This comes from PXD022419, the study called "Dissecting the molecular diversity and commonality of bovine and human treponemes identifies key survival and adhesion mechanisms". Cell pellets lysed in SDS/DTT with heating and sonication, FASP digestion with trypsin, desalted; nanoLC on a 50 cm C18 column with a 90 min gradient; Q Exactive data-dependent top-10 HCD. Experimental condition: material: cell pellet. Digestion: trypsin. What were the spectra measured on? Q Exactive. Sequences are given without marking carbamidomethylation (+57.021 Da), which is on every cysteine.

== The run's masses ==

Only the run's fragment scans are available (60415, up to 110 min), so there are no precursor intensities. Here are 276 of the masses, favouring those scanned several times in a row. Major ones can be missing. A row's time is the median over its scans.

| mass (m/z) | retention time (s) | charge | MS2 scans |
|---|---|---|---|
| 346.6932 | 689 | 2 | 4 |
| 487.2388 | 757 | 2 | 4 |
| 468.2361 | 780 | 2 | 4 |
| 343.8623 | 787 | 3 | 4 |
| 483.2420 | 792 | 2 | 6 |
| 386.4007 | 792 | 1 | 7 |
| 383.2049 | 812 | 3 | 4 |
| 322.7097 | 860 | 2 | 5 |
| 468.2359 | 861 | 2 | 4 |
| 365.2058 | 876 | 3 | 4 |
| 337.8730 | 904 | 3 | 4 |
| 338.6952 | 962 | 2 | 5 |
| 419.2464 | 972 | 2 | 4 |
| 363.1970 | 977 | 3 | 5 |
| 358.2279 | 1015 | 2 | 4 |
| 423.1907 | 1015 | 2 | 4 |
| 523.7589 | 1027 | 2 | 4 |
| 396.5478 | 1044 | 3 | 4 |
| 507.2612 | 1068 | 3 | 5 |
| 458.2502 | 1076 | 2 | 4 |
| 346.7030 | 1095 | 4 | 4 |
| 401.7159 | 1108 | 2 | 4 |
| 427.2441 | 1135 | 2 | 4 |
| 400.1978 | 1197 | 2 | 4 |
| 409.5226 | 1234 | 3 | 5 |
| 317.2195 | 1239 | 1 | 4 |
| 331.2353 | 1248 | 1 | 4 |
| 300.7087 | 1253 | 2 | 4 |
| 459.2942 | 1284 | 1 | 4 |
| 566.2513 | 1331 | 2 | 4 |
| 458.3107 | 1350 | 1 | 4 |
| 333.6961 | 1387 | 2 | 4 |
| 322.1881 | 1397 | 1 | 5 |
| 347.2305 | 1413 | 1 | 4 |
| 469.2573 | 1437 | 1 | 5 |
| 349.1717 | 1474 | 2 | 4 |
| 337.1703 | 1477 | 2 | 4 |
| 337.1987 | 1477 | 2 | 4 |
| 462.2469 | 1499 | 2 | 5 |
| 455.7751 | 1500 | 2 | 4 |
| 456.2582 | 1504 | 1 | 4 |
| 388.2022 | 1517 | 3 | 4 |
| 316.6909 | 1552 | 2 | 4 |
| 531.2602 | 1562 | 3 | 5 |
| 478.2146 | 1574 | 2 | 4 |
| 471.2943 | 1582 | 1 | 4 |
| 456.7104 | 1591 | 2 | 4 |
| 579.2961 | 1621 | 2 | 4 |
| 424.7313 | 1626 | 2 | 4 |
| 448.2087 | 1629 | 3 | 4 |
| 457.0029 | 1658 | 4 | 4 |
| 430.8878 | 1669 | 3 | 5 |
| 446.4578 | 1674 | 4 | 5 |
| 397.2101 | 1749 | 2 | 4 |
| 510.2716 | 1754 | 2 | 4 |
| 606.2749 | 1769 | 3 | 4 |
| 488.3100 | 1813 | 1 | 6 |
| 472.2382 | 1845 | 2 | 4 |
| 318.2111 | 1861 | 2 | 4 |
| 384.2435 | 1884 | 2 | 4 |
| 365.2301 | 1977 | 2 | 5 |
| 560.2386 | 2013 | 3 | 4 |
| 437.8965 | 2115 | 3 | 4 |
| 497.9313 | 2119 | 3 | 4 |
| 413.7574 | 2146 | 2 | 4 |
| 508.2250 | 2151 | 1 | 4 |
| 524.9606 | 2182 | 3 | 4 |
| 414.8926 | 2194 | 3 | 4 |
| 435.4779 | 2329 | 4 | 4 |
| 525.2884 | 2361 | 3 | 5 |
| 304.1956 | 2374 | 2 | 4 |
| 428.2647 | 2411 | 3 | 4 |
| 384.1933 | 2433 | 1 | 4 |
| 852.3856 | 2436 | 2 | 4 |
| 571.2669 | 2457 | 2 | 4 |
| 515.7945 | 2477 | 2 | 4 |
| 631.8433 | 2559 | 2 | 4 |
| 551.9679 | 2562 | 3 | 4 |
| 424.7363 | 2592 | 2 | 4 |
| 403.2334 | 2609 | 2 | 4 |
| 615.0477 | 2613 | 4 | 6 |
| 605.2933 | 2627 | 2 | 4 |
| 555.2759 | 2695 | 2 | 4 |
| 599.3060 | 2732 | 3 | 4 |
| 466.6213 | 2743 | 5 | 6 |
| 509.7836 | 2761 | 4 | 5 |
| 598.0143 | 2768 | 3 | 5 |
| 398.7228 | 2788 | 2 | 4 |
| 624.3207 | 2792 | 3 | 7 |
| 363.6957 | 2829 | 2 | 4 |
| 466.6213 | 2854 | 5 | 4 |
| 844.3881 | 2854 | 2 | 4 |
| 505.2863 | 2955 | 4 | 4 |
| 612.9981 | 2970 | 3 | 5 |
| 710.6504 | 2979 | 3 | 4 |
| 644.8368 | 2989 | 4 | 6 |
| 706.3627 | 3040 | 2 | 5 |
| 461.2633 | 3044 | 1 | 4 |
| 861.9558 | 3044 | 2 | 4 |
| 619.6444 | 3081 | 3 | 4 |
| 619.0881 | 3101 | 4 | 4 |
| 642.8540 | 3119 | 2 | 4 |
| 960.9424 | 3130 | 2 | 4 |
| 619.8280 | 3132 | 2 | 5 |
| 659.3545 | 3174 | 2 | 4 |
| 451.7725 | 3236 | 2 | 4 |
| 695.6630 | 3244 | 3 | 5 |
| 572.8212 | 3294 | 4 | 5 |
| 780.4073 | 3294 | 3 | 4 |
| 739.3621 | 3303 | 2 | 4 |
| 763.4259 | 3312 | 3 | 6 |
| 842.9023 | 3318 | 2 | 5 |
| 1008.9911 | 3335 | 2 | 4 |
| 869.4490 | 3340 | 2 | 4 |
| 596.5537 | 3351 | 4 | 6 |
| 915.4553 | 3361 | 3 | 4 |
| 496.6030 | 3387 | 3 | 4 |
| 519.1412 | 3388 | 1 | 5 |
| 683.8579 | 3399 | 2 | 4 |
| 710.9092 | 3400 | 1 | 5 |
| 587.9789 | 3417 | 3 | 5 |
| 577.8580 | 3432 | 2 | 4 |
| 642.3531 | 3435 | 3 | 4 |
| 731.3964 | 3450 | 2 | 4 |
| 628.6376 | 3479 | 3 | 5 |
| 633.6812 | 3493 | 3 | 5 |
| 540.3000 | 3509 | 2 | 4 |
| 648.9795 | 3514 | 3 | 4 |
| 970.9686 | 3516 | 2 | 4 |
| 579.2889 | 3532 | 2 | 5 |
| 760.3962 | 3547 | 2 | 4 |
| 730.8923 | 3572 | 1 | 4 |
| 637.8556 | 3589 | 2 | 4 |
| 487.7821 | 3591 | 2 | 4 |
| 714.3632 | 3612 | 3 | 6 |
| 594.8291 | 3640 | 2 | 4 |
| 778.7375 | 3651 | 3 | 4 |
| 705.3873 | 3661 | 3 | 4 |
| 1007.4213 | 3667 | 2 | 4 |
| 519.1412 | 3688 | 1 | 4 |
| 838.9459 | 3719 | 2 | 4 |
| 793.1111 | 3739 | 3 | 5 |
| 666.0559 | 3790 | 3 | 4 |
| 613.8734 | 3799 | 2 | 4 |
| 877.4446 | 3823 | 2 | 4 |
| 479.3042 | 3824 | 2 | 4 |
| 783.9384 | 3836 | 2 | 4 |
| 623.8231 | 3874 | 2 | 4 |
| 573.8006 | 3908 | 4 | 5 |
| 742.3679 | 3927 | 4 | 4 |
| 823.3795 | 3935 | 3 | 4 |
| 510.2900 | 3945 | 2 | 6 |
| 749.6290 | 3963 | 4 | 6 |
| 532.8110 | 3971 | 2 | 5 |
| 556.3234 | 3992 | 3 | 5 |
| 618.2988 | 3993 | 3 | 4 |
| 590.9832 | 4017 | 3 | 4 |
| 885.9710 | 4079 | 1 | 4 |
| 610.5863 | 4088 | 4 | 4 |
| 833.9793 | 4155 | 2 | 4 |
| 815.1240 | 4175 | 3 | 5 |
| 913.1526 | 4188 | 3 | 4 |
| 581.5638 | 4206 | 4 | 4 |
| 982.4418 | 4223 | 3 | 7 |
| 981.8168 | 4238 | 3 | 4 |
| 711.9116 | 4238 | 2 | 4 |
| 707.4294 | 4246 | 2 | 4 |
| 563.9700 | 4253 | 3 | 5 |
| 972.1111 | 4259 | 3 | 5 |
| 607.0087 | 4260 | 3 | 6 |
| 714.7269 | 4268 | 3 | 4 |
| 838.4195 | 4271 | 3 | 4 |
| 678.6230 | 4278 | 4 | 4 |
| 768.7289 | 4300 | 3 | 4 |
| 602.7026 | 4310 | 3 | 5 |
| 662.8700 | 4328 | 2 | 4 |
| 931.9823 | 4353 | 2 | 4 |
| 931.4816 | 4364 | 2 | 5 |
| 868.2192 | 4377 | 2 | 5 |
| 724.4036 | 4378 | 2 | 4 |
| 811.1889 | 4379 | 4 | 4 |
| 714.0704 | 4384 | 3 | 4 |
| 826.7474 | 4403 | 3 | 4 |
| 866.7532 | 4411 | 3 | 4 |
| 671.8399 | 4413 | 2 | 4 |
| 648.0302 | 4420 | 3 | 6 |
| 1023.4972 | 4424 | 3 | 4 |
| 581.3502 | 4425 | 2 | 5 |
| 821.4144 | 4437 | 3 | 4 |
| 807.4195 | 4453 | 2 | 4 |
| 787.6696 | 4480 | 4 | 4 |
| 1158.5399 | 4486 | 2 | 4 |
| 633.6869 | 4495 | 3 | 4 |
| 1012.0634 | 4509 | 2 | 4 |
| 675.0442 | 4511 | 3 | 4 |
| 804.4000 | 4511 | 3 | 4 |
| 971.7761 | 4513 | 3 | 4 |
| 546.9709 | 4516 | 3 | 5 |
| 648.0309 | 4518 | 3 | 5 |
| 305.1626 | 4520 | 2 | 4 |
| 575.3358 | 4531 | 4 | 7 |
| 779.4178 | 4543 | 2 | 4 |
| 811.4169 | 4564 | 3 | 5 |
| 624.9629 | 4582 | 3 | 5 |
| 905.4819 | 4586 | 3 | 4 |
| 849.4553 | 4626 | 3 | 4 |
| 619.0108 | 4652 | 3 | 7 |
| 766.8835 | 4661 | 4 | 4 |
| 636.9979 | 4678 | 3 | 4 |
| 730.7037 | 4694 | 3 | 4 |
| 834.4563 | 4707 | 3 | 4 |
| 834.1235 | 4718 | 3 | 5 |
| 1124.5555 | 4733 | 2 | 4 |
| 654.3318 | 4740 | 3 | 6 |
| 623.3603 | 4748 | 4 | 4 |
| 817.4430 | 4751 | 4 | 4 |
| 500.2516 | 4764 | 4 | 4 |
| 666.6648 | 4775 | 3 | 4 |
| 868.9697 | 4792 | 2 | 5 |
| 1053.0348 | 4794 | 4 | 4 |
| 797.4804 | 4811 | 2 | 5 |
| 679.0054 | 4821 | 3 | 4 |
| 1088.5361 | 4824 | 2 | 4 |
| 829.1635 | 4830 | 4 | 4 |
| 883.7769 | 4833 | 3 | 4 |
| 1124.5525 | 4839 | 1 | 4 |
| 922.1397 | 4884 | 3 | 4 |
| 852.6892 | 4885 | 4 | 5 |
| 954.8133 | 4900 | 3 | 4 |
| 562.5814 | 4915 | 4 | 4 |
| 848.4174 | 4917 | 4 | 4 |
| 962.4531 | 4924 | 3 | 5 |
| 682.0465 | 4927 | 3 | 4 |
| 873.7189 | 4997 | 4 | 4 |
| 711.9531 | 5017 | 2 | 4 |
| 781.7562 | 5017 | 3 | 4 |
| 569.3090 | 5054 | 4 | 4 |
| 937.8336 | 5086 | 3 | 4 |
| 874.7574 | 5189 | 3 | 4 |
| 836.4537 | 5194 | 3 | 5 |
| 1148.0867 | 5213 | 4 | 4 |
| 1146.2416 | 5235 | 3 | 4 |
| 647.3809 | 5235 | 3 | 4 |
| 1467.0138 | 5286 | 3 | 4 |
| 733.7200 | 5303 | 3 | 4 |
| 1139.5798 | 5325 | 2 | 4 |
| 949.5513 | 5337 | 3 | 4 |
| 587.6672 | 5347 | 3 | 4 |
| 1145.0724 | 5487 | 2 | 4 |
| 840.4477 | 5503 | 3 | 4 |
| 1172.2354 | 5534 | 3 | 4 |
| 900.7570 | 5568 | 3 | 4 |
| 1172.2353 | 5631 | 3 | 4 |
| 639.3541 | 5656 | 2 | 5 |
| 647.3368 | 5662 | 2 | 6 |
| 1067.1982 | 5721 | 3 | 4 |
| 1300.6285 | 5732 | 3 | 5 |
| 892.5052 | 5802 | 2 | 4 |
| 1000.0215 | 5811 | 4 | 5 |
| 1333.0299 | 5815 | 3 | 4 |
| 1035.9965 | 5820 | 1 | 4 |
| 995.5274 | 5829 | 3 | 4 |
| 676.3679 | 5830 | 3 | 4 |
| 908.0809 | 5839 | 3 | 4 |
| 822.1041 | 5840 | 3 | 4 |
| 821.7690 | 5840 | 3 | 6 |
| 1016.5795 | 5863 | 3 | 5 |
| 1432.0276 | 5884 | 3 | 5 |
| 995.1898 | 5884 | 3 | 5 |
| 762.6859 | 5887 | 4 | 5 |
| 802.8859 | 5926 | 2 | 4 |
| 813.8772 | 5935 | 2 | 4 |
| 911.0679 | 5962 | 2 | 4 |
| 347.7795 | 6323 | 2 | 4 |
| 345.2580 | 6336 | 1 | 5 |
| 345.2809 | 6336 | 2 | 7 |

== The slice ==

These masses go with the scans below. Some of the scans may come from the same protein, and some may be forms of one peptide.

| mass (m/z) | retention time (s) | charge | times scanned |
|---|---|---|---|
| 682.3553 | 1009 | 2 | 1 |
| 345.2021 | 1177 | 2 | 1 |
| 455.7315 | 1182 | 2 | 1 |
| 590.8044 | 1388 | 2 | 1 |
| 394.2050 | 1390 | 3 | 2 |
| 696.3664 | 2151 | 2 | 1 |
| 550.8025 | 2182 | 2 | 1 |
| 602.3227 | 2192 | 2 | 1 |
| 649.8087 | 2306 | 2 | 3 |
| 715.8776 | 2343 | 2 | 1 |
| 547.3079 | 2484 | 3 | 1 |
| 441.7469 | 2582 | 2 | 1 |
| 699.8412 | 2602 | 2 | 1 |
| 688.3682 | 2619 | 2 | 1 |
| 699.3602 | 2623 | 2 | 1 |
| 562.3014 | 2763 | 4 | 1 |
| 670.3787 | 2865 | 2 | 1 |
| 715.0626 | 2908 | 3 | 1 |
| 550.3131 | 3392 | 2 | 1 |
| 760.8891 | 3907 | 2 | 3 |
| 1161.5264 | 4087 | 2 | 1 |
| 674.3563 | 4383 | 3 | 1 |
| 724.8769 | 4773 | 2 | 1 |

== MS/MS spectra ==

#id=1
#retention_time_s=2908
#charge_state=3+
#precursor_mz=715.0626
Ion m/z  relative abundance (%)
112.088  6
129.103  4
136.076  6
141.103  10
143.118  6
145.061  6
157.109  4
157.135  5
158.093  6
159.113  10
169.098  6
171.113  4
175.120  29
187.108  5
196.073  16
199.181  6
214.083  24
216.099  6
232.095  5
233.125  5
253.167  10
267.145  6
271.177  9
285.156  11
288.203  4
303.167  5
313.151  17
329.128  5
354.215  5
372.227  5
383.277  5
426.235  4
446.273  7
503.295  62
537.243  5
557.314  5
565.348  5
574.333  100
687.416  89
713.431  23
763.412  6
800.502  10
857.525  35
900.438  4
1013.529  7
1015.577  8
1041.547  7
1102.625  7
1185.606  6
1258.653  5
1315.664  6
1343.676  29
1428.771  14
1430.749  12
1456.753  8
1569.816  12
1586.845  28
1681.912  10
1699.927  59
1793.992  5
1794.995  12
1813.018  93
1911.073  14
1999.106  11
What each peak is:
175.120  y1 +R
288.203  y2 +I
446.273  y4 +GT
503.295  y5 +G
574.333  y6 +A
687.416  y7 +I
800.502  y8 +I
857.525  y9 +G
1102.625  y12 +SGT
1430.749  y15 +PAC
1586.845  y16 +R
1699.927  y17 +L
1813.018  y18 +L
1999.106  y20 +SV
145.061  b2 +GS
232.095  b3 +S
713.431  b7
1041.547  b10 +PAC
1185.606  b12 +SG
1343.676  b14 +TG
1456.753  b15 +I
157.109  y1-H2O
158.093  y1-NH3
271.177  y2-NH3
372.227  y3-NH3
1681.912  y17-H2O
1794.995  y18-H2O
214.083  b3-H2O
313.151  b4-H2O
426.235  b5-H2O
1428.771  a15
141.103  internal PA-CO
143.118  internal GI-CO
159.113  internal SV-CO
169.098  internal PA
171.113  internal GI
187.108  internal SV
216.099  internal GTG
329.128  internal PAC
383.277  internal LLR
112.088  Imm-R-NH3
ID: GSSVLLRPACSGTGIIAGGTIR
ID confidence: 0.99

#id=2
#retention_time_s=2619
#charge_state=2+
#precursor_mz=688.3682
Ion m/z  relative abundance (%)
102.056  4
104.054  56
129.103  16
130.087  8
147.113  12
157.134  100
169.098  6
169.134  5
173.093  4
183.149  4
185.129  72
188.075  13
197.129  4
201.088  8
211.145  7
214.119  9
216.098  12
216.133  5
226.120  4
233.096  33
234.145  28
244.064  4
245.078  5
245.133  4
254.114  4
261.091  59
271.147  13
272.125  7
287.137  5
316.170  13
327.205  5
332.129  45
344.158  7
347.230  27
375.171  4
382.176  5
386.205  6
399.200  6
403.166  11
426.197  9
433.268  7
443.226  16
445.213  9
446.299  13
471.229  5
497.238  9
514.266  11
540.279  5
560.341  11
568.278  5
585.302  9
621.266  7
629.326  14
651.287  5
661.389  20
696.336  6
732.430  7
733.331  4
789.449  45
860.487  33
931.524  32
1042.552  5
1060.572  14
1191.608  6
What each peak is:
147.113  y1 +K
234.145  y2 +S
347.230  y3 +L
446.299  y4 +V
560.341  y5 +N
661.389  y6 +T
732.430  y7 +A
789.449  y8 +G
860.487  y9 +A
931.524  y10 +A
1060.572  y11 +E
1191.608  y12 +M
185.129  b2 +AI
316.170  b3 +M
445.213  b4 +E
129.103  y1-H2O
130.087  y1-NH3
216.133  y2-H2O
1042.552  y11-H2O
157.134  a2
173.093  internal AT
201.088  internal EA
214.119  internal NV
216.098  internal TN
233.096  internal ME-CO
245.133  internal IM
254.114  internal EAA-H2O
261.091  internal ME
272.125  internal EAA
287.137  internal ATN
327.205  internal NVL
332.129  internal MEA
344.158  internal GATN
386.205  internal ATNV
403.166  internal MEAA
102.056  Imm-E
104.054  Imm-M
ID: AIMEAAGATNVLSK
ID confidence: 0.99

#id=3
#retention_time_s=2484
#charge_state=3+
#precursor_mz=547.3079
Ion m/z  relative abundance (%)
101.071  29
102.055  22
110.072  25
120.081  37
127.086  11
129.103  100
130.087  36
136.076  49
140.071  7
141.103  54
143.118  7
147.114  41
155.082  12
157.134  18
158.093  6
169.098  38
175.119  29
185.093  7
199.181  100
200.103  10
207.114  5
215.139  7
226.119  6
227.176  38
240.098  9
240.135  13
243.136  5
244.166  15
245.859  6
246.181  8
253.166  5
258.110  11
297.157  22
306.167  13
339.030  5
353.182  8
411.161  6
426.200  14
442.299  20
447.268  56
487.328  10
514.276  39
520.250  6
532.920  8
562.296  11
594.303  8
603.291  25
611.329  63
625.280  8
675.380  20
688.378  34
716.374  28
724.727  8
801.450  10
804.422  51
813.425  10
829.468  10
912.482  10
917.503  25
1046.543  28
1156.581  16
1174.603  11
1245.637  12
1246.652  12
What each peak is:
175.119  y1 +R
447.268  y4 +KSG
562.296  y5 +D
675.380  y6 +I
804.422  y7 +E
917.503  y8 +I
1046.543  y9 +E
1174.603  y10 +Q
1245.637  y11 +A
227.176  b2 +LI
158.093  y1-NH3
1156.581  y10-H2O
199.181  a2
240.135  internal APA
297.157  internal PAQ
426.200  internal PAQE
101.071  Imm-Q
102.055  Imm-E
ID: LIAPAQEIEIDKSGR
ID confidence: 0.99

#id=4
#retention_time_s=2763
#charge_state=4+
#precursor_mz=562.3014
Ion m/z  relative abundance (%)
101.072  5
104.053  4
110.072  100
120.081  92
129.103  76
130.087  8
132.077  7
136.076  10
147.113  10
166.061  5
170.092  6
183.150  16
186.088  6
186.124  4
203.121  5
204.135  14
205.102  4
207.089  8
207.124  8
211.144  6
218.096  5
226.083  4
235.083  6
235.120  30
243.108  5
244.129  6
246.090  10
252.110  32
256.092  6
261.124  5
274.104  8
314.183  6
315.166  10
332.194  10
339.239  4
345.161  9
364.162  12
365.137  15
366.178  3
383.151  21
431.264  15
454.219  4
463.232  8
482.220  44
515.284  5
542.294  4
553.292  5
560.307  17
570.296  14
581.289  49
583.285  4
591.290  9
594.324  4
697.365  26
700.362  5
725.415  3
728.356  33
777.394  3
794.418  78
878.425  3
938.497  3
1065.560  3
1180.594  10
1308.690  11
What each peak is:
147.113  y1 +K
204.135  y2 +G
332.194  y3 +Q
431.264  y4 +V
560.307  y5 +E
697.365  y6 +H
794.418  y7 +P
1180.594  y11
1308.690  y12 +K
252.110  b2 +HN
383.151  b3 +M
482.220  b4 +V
581.289  b5 +V
728.356  b6 +F
938.497  b8 +PL
129.103  y1-H2O
130.087  y1-NH3
186.124  y2-H2O
314.183  y3-H2O
315.166  y3-NH3
542.294  y5-H2O
777.394  y7-NH3
235.083  b2-NH3
365.137  b3-H2O
553.292  a5
700.362  a6
183.150  internal PL-CO
186.088  internal QG
207.124  internal PH-CO
211.144  internal PL
218.096  internal NM-CO
235.120  internal PH
244.129  internal KD
246.090  internal NM
256.092  internal DGT-H2O
274.104  internal DGT
339.239  internal PLK
345.161  internal NMV
364.162  internal PHE
366.178  internal HEV
463.232  internal PHEV
591.290  internal PHEVQ
101.072  Imm-Q
104.053  Imm-M
110.072  Imm-H
120.081  Imm-F
ID: HNMVVFPLKDGTIPHEVQGK
ID confidence: 0.99

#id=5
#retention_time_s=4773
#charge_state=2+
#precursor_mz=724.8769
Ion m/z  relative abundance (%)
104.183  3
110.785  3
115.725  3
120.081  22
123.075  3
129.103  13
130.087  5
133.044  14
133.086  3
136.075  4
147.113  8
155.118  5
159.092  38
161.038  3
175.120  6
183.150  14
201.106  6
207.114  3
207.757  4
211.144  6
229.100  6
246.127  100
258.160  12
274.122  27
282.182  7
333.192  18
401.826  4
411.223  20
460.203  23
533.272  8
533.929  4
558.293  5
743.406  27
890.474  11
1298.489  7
What each peak is:
147.113  y1 +K
333.192  y2 +W
533.272  y4 +AE
743.406  y6 +PL
890.474  y7 +F
274.122  b2 +CL
460.203  b3 +W
129.103  y1-H2O
130.087  y1-NH3
133.044  a1
246.127  a2
183.150  internal PL-CO
211.144  internal PL
282.182  internal PLA
411.223  internal PLAE
120.081  Imm-F
159.092  Imm-W
ID: CLWVFPLAEWK
ID confidence: 0.99

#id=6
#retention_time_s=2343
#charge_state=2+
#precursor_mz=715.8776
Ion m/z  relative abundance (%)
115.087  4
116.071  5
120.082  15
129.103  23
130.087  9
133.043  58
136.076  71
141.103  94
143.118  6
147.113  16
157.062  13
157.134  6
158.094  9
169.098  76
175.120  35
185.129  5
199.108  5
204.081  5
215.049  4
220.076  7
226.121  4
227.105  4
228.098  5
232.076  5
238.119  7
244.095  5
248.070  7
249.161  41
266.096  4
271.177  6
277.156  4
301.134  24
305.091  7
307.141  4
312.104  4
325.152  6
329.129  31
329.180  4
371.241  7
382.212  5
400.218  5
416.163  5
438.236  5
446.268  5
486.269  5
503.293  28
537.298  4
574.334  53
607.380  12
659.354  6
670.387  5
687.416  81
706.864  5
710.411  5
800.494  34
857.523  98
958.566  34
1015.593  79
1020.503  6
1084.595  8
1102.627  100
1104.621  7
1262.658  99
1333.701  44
Compared with scan 1, the neutral mass is about 712.43 Da lighter. Shared peaks include that scan's y1, y5, y6, y7, y8, y9 and y12. Shifted by that mass: scan 1's b10 to 329.129 (b3 here).
What each peak is:
175.120  y1 +R
503.293  y5
574.334  y6 +A
687.416  y7 +I
800.494  y8 +I
857.523  y9 +G
958.566  y10 +T
1015.593  y11 +G
1102.627  y12 +S
1262.658  y13 +C
1333.701  y14 +A
169.098  b2 +PA
329.129  b3 +C
416.163  b4 +S
158.094  y1-NH3
271.177  y2-NH3
371.241  y3-H2O
486.269  y5-NH3
670.387  y7-NH3
141.103  a2
301.134  a3
706.864  parent-H2O++
157.134  internal IA-CO
185.129  internal IA
204.081  internal AC-CO
220.076  internal CS-CO
232.076  internal AC
248.070  internal CS
305.091  internal CSG
329.180  internal GTGI
133.043  Imm-C(cam)
ID: PACSGTGIIAGGTIR
ID confidence: 0.99

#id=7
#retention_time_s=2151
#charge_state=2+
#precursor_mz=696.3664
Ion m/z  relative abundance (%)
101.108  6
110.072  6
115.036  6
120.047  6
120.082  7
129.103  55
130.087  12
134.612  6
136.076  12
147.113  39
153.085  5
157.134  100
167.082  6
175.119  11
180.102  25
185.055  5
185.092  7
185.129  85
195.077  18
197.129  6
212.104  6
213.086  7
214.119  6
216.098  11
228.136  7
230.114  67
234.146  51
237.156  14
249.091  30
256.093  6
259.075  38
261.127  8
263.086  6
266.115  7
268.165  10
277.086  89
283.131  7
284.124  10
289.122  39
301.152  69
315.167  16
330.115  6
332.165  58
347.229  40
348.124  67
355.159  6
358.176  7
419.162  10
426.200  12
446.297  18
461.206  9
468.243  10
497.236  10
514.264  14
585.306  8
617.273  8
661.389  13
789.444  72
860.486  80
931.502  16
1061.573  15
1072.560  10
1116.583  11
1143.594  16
Relative to scan 2, this peptide measures about 16.00 Da heavier. Recurring here: that scan's b2, y1, y2, y3, y4, y6, y8 and y9. Moved by the same mass: scan 2's b3 to 332.165, b4 to 461.206.
What each peak is:
147.113  y1 +K
234.146  y2 +S
347.229  y3 +L
446.297  y4 +V
661.389  y6 +TN
789.444  y8 +GA
860.486  y9 +A
185.129  b2 +AI
332.165  b3 +M(ox)
461.206  b4 +E
129.103  y1-H2O
130.087  y1-NH3
268.165  b3-CH4SO
468.243  b5-CH4SO
157.134  a2
212.104  internal GAT-H2O
214.119  internal NV
216.098  internal TN
230.114  internal GAT
249.091  internal M(ox)E-CO
259.075  internal M(ox)E-H2O
261.127  internal IM(ox)
277.086  internal M(ox)E
301.152  internal AGAT
315.167  internal TNV
330.115  internal M(ox)EA-H2O
348.124  internal M(ox)EA
419.162  internal M(ox)EAA
101.108  Imm-K
ID: AIM(ox)EAAGATNVLSK
ID confidence: 0.99

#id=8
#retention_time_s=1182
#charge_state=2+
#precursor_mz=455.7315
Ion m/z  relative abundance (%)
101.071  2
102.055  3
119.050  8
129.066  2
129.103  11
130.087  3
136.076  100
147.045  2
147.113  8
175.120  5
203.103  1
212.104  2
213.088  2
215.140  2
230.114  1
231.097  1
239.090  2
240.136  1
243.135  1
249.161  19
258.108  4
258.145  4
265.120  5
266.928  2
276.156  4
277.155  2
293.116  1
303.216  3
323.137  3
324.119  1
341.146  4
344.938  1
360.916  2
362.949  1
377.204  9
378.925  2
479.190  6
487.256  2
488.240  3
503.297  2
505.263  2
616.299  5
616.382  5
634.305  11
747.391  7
What each peak is:
147.113  y1 +K
276.156  y2 +E
377.204  y3 +T
505.263  y4 +Q
634.305  y5 +E
747.391  y6 +L
277.155  b2 +YL
129.103  y1-H2O
130.087  y1-NH3
258.145  y2-H2O
487.256  y4-H2O
488.240  y4-NH3
616.299  y5-H2O
249.161  a2
203.103  internal TE-CO
212.104  internal QT-H2O
213.088  internal TE-H2O
215.140  internal LE-CO
230.114  internal QT
231.097  internal TE
243.135  internal LE
258.108  internal EQ
101.071  Imm-Q
102.055  Imm-E
136.076  Imm-Y
ID: YLEQTEK
ID confidence: 0.99

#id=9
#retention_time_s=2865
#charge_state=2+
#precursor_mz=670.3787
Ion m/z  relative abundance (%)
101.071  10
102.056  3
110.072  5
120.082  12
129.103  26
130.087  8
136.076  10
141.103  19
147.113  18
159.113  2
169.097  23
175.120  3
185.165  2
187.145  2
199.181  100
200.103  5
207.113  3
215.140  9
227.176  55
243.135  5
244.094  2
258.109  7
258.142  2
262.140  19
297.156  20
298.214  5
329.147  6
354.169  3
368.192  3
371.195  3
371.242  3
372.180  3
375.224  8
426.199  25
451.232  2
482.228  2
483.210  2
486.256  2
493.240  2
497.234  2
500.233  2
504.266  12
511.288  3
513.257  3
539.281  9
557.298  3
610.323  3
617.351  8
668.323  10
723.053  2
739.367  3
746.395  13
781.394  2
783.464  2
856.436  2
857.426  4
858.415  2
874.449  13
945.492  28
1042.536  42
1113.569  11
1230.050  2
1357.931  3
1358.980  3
Against scan 3, this peptide measures about 300.16 Da lighter. Shared peaks include that scan's b2. Moved by the same mass: scan 3's y4 to 147.113 (y1 here), y5 to 262.140 (y2 here), y6 to 375.224 (y3 here), y7 to 504.266 (y4 here), y8 to 617.351 (y5 here).
What each peak is:
147.113  y1 +K
262.140  y2 +D
375.224  y3 +I
504.266  y4 +E
617.351  y5 +I
746.395  y6 +E
874.449  y7 +Q
945.492  y8 +A
1042.536  y9 +P
1113.569  y10 +A
557.298  y10++
227.176  b2 +LI
298.214  b3 +A
129.103  y1-H2O
130.087  y1-NH3
486.256  y4-H2O
856.436  y7-H2O
857.426  y7-NH3
513.257  y9-NH3++
199.181  a2
141.103  internal AP-CO
169.097  internal AP
200.103  internal AQ
215.140  internal EI-CO
243.135  internal EI
258.109  internal QE
297.156  internal PAQ
329.147  internal AQE
354.169  internal EIE-H2O
368.192  internal APAQ
371.195  internal QEI
372.180  internal EIE
426.199  internal PAQE
500.233  internal QEIE
539.281  internal PAQEI
668.323  internal PAQEIE
101.071  Imm-Q
102.056  Imm-E
ID: LIAPAQEIEIDK
ID confidence: 0.99

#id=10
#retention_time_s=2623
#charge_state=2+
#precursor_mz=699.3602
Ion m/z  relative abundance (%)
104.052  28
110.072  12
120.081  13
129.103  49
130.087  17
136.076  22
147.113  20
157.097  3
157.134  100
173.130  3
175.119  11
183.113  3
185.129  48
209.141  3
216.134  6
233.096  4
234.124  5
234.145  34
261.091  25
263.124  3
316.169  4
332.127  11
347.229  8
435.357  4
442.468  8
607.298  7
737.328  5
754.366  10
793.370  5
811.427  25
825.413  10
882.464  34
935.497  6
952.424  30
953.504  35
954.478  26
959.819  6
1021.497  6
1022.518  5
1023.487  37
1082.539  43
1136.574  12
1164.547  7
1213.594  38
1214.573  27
What each peak is: none
ID: unassigned

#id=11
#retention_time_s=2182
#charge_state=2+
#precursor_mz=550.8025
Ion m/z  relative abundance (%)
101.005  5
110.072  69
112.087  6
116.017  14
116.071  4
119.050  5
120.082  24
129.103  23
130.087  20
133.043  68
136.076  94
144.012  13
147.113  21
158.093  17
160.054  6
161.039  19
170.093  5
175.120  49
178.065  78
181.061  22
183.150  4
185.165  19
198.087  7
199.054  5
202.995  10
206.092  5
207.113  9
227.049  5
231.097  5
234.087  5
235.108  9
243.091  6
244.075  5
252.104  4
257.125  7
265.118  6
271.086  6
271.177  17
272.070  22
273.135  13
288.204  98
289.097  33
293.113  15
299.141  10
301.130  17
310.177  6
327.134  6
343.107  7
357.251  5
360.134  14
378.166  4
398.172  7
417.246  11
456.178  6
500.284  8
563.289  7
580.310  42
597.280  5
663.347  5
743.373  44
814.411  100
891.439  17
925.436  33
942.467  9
What each peak is:
147.113  y1 +K
357.251  y3 +PL
252.104  b2 +HN
597.280  b5 +M(ox)VV
299.141  b5++
129.103  y1-H2O
130.087  y1-NH3
110.072  Imm-H
120.082  Imm-F
ID: HNM(ox)VVFPLK
ID confidence: 0.90

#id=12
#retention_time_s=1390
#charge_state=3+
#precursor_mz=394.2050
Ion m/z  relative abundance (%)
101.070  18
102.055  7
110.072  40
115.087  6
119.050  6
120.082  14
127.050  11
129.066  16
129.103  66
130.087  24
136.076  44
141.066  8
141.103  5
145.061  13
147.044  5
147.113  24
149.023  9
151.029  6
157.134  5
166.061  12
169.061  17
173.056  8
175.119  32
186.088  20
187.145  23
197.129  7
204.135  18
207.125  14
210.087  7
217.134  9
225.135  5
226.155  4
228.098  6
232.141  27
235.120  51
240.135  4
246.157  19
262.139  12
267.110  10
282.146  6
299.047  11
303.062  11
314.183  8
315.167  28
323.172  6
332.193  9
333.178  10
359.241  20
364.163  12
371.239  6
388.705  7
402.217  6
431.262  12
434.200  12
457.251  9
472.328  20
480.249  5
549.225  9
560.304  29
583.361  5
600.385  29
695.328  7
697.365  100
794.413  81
Relative to scan 4, this peptide measures about 1065.58 Da lighter. Recurring here: scan 4's y1, y2, y3, y4, y5, y6 and y7.
What each peak is:
147.113  y1 +K
204.135  y2 +G
332.193  y3 +Q
431.262  y4 +V
560.304  y5 +E
697.365  y6 +H
794.413  y7 +P
173.056  b2 +DG
129.103  y1-H2O
130.087  y1-NH3
314.183  y3-H2O
315.167  y3-NH3
388.705  y7-H2O++
145.061  a2
364.163  internal PHE
101.070  Imm-Q
102.055  Imm-E
110.072  Imm-H
ID: DGTIPHEVQGK
ID confidence: 0.99

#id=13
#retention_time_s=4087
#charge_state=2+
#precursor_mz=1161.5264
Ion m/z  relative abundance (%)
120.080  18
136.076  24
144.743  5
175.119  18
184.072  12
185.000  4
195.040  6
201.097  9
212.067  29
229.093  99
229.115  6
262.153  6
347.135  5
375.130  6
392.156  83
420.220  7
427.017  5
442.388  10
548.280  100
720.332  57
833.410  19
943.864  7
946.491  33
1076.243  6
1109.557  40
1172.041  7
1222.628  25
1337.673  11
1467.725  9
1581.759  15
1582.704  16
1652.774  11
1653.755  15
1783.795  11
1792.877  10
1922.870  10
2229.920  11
What each peak is:
175.119  y1 +R
262.153  y2 +S
420.220  y4 +GT
548.280  y6 +GA
720.332  y8 +GD
833.410  y9 +I
946.491  y10 +L
1109.557  y11 +Y
1222.628  y12 +I
1337.673  y13 +D
1581.759  y15 +DE
1652.774  y16 +A
1783.795  y17 +M
229.093  b2 +NN
392.156  b3 +Y
212.067  b2-NH3
375.130  b3-NH3
201.097  a2
120.080  Imm-F
136.076  Imm-Y
ID: NNYFMADEDIYLIGDGAGTSR
ID confidence: 0.99

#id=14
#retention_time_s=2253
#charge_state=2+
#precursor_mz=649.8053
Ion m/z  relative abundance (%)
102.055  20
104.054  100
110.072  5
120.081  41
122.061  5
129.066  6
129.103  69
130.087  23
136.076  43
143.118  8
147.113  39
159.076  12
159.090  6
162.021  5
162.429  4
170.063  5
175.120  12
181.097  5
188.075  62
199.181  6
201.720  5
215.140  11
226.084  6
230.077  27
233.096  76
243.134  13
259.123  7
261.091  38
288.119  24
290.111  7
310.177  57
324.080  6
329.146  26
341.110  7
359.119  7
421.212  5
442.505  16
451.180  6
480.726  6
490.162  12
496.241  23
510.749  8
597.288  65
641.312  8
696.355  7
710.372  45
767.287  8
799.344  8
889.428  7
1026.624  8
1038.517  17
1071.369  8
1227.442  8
What each peak is:
147.113  y1 +K
310.177  y2 +Y
496.241  y4 +GE
597.288  y5 +T
710.372  y6 +I
1038.517  y9 +NDV
261.091  b2 +ME
490.162  b4 +ND
129.103  y1-H2O
130.087  y1-NH3
421.212  y3-H2O
510.749  y9-H2O++
233.096  a2
159.076  internal TG
215.140  internal IT
230.077  internal ND
288.119  internal TGE
329.146  internal NDV
341.110  internal END-H2O
359.119  internal END
102.055  Imm-E
104.054  Imm-M
136.076  Imm-Y
ID: MENDVITGEYK
ID confidence: 0.99

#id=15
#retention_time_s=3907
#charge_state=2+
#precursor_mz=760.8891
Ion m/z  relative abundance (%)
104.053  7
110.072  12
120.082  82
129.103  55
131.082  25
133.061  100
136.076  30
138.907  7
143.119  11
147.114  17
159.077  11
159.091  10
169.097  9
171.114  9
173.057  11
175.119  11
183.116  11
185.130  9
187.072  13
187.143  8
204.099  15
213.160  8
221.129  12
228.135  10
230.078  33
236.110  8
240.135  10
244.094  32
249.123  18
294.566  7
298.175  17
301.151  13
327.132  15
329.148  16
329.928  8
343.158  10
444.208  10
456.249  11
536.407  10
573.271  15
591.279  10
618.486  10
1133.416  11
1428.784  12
What each peak is: none
ID: no peptide assigned

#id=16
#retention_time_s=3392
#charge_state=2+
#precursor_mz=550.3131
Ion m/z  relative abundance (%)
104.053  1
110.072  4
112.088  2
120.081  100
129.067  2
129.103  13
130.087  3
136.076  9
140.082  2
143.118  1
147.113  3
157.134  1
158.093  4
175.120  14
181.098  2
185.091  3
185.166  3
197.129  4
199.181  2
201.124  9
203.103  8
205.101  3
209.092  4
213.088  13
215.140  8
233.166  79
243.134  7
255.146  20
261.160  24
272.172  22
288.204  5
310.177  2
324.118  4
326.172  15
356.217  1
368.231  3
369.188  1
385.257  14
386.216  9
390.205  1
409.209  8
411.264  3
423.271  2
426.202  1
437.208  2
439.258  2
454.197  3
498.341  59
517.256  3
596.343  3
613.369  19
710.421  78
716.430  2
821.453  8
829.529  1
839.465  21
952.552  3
What each peak is:
175.120  y1 +R
272.172  y2 +P
385.257  y3 +L
498.341  y4 +I
613.369  y5 +D
710.421  y6 +P
839.465  y7 +E
952.552  y8 +L
261.160  b2 +FL
390.205  b3 +E
158.093  y1-NH3
255.146  y2-NH3
368.231  y3-NH3
596.343  y5-NH3
821.453  y7-H2O
233.166  a2
185.091  internal PD-CO
213.088  internal PD
215.140  internal LE-CO
243.134  internal LE
326.172  internal PDI
439.258  internal PDIL
112.088  Imm-R-NH3
120.081  Imm-F
ID: FLEPDILPR
ID confidence: 0.99

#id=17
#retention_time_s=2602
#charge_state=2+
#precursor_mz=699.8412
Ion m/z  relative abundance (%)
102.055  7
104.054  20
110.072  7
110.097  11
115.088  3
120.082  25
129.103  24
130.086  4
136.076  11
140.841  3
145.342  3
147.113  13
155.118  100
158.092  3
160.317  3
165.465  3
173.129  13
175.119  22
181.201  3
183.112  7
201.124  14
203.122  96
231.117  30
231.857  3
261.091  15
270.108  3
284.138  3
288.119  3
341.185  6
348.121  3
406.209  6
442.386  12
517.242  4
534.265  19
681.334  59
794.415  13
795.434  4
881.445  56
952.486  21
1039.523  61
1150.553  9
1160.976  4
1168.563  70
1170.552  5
What each peak is:
175.119  y1 +R
406.209  y4 +SGS
534.265  y5 +Q
681.334  y6 +F
794.415  y7 +L
881.445  y8 +S
952.486  y9 +A
1039.523  y10 +S
1168.563  y11 +E
231.117  b2 +VM
158.092  y1-NH3
517.242  y5-NH3
1150.553  y11-H2O
203.122  a2
173.129  internal SL-CO
183.112  internal SL-H2O
201.124  internal SL
261.091  internal ME
270.108  internal ESA-H2O
288.119  internal ESA
348.121  internal MES
102.055  Imm-E
104.054  Imm-M
120.082  Imm-F
ID: VMESASLFQSGSR
ID confidence: 0.99

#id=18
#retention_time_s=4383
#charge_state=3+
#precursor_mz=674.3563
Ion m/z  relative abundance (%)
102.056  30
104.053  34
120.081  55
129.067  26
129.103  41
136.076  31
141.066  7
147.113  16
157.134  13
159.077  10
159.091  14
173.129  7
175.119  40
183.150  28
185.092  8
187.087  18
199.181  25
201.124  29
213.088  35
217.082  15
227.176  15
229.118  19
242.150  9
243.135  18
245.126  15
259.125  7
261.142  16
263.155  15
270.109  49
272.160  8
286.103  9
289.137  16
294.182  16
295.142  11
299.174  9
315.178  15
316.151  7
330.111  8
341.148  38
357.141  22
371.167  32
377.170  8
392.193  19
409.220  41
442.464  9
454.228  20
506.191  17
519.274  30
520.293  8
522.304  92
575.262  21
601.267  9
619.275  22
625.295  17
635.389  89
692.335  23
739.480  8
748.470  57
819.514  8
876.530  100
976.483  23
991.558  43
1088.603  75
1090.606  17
What each peak is: none
ID: no peptide assigned
Part of the spectrum fits: MSESAIIEAPDGALIIFSR (3+), giving y1 175.119, y3 409.220, b5 506.191, y4 522.304, b6 619.275, y5 635.389, y6 748.470, y7 819.514, y8 876.530, y9 991.558, y10 1088.603

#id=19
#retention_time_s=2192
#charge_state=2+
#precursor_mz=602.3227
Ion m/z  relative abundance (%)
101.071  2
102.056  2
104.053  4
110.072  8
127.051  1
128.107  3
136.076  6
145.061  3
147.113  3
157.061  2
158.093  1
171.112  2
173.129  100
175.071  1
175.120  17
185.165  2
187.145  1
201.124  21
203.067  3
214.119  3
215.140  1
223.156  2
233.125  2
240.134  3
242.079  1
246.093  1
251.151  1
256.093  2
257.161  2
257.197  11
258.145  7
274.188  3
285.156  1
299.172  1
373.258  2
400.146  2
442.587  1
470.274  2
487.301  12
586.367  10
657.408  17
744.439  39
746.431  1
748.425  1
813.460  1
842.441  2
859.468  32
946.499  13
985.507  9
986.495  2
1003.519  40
What each peak is:
175.120  y1 +R
274.188  y2 +V
373.258  y3 +V
487.301  y4 +N
586.367  y5 +V
657.408  y6 +A
744.439  y7 +S
859.468  y8 +N(deam)
946.499  y9 +S
1003.519  y10 +G
201.124  b2 +SL
258.145  b3 +G
158.093  y1-NH3
257.161  y2-NH3
470.274  y4-NH3
842.441  y8-NH3
985.507  y10-H2O
986.495  y10-NH3
240.134  b3-H2O
173.129  a2
127.051  internal GS-H2O
145.061  internal GS
171.112  internal LG
175.071  internal SN(deam)-CO
203.067  internal SN(deam)
214.119  internal VN
285.156  internal AVN
ID: SLGSN(deam)SAVNVVR
ID confidence: 0.99

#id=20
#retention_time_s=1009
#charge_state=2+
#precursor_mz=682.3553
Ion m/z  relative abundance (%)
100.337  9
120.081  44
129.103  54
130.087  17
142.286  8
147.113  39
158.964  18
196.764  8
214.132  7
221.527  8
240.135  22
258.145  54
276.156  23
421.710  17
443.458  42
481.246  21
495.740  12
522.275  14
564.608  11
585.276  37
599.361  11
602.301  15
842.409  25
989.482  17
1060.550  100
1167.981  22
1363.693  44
What each peak is:
147.113  y1 +K
276.156  y2 +E
214.132  b2 +GR
585.276  b5 +QNE
842.409  b7 +KE
421.710  b7++
989.482  b8 +F
129.103  y1-H2O
130.087  y1-NH3
258.145  y2-H2O
1363.693  parent
120.081  Imm-F
ID: GRQNEKEFVEK
ID confidence: 0.99

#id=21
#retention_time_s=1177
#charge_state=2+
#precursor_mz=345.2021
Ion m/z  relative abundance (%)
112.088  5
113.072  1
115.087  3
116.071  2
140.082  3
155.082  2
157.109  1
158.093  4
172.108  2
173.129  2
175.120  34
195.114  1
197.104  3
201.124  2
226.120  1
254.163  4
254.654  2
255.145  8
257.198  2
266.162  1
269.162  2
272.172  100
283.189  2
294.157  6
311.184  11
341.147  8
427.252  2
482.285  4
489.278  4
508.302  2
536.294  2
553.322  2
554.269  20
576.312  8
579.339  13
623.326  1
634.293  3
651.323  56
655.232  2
What each peak is:
175.120  y1 +R
489.278  y5
576.312  y6 +S
201.124  b2 +IS
157.109  y1-H2O
158.093  y1-NH3
173.129  a2
112.088  Imm-R-NH3
ID: ISSGGLR
ID confidence: 0.85
Alternatives: anything else 0.15

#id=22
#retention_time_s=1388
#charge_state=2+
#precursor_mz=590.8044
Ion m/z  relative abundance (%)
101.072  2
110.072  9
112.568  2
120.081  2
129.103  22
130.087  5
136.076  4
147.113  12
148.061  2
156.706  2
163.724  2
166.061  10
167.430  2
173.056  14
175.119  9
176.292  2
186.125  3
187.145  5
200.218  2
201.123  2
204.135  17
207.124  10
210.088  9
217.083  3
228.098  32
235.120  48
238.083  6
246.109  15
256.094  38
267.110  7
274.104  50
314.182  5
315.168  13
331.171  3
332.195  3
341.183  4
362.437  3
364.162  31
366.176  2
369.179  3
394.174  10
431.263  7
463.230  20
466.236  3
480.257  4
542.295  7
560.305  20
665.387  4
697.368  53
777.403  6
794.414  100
The same neutral mass as scan 12, in a different charge state and at about the same time. Shared peaks include scan 12's b2, y1, y2, y3, y4, y5, y6 and y7.
What each peak is:
147.113  y1 +K
204.135  y2 +G
332.195  y3 +Q
431.263  y4 +V
560.305  y5 +E
697.368  y6 +H
794.414  y7 +P
173.056  b2 +DG
274.104  b3 +T
129.103  y1-H2O
130.087  y1-NH3
186.125  y2-H2O
314.182  y3-H2O
315.168  y3-NH3
542.295  y5-H2O
256.094  b3-H2O
369.179  b4-H2O
466.236  b5-H2O
246.109  a3
207.124  internal PH-CO
235.120  internal PH
267.110  internal HE
364.162  internal PHE
366.176  internal HEV
463.230  internal PHEV
101.072  Imm-Q
110.072  Imm-H
ID: DGTIPHEVQGK
ID confidence: 0.99

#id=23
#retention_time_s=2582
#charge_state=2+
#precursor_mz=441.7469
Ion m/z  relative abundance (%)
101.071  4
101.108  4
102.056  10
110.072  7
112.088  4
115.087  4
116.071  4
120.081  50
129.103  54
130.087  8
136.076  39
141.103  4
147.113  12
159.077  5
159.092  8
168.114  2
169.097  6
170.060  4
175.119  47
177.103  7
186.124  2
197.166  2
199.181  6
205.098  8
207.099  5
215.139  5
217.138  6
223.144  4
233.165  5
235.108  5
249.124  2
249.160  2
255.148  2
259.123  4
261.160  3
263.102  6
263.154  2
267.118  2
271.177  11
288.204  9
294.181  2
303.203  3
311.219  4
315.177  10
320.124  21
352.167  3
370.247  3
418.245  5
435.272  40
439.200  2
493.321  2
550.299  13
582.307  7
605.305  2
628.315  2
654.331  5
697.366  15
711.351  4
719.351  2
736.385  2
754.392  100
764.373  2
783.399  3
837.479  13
What each peak is:
175.119  y1 +R
288.204  y2 +L
435.272  y3 +F
550.299  y4 +D
697.366  y5 +F
754.392  y6 +G
186.124  b2 +KG
271.177  y2-NH3
418.245  y3-NH3
736.385  y6-H2O
168.114  b2-H2O
169.097  b2-NH3
101.108  a1
177.103  internal GF-CO
205.098  internal GF
233.165  internal FL-CO
235.108  internal FD-CO
261.160  internal FL
263.102  internal FD
320.124  internal GFD
112.088  Imm-R-NH3
120.081  Imm-F
ID: KGFDFLR
ID confidence: 0.99

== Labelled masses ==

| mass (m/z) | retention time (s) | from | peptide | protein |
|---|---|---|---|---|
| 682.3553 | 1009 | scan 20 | GRQNEKEFVEK | rpsE |
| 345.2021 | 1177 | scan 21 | ISSGGLR | Pyridine nucleotide-disulfide oxidoreductase (A0A0B7GWH3) |
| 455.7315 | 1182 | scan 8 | YLEQTEK | Pyridine nucleotide-disulfide oxidoreductase (A0A0B7GWH3) |
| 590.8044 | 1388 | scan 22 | DGTIPHEVQGK | rpsE |
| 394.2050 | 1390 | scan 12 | DGTIPHEVQGK | rpsE |
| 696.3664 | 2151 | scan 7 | AIM(ox)EAAGATNVLSK | rpsE |
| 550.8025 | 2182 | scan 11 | HNM(ox)VVFPLK | rpsE |
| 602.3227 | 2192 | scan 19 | SLGSN(deam)SAVNVVR | rpsE |
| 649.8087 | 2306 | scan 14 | MENDVITGEYK | mraZ |
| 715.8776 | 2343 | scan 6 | PACSGTGIIAGGTIR | rpsE |
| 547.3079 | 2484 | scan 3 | LIAPAQEIEIDKSGR | mraZ |
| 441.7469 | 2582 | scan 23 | KGFDFLR | Pyridine nucleotide-disulfide oxidoreductase (A0A0B7GWH3) |
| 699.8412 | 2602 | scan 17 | VMESASLFQSGSR | mraZ |
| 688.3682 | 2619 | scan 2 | AIMEAAGATNVLSK | rpsE |
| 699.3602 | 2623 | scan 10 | unlabelled | - |
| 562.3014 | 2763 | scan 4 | HNMVVFPLKDGTIPHEVQGK | rpsE |
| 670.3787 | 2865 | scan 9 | LIAPAQEIEIDK | mraZ |
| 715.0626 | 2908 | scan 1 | GSSVLLRPACSGTGIIAGGTIR | rpsE |
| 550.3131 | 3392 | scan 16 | FLEPDILPR | Pyridine nucleotide-disulfide oxidoreductase (A0A0B7GWH3) |
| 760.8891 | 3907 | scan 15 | unlabelled | - |
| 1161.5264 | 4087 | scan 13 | NNYFMADEDIYLIGDGAGTSR | Pyridine nucleotide-disulfide oxidoreductase (A0A0B7GWH3) |
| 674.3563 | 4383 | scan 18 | unlabelled | - |
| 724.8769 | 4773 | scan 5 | CLWVFPLAEWK | mraZ |

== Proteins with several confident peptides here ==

- Scans 1, 2, 4, 6, 7, 11, 12, 19, 20 and 22: 8 peptides of Small ribosomal subunit protein uS5 (rpsE, A0AAE6M9H1, Treponema phagedenis). These scans cover residues 10-20, 75-94 and 97-144 of its 172 residues.
- Scans 3, 5, 9, 14 and 17: 5 peptides of Transcriptional regulator MraZ (mraZ, A0A0B7GVW3, Treponema phagedenis). These scans cover residues 1-11, 44-54, 60-72 and 78-92 of its 149 residues.
- Scans 8, 13, 16, 21 and 23: 5 peptides of Pyridine nucleotide-disulfide oxidoreductase (FUT82_09305, A0A0B7GWH3, Treponema phagedenis). These scans cover residues 39-45, 71-86, 169-175 and 386-406 of its 428 residues.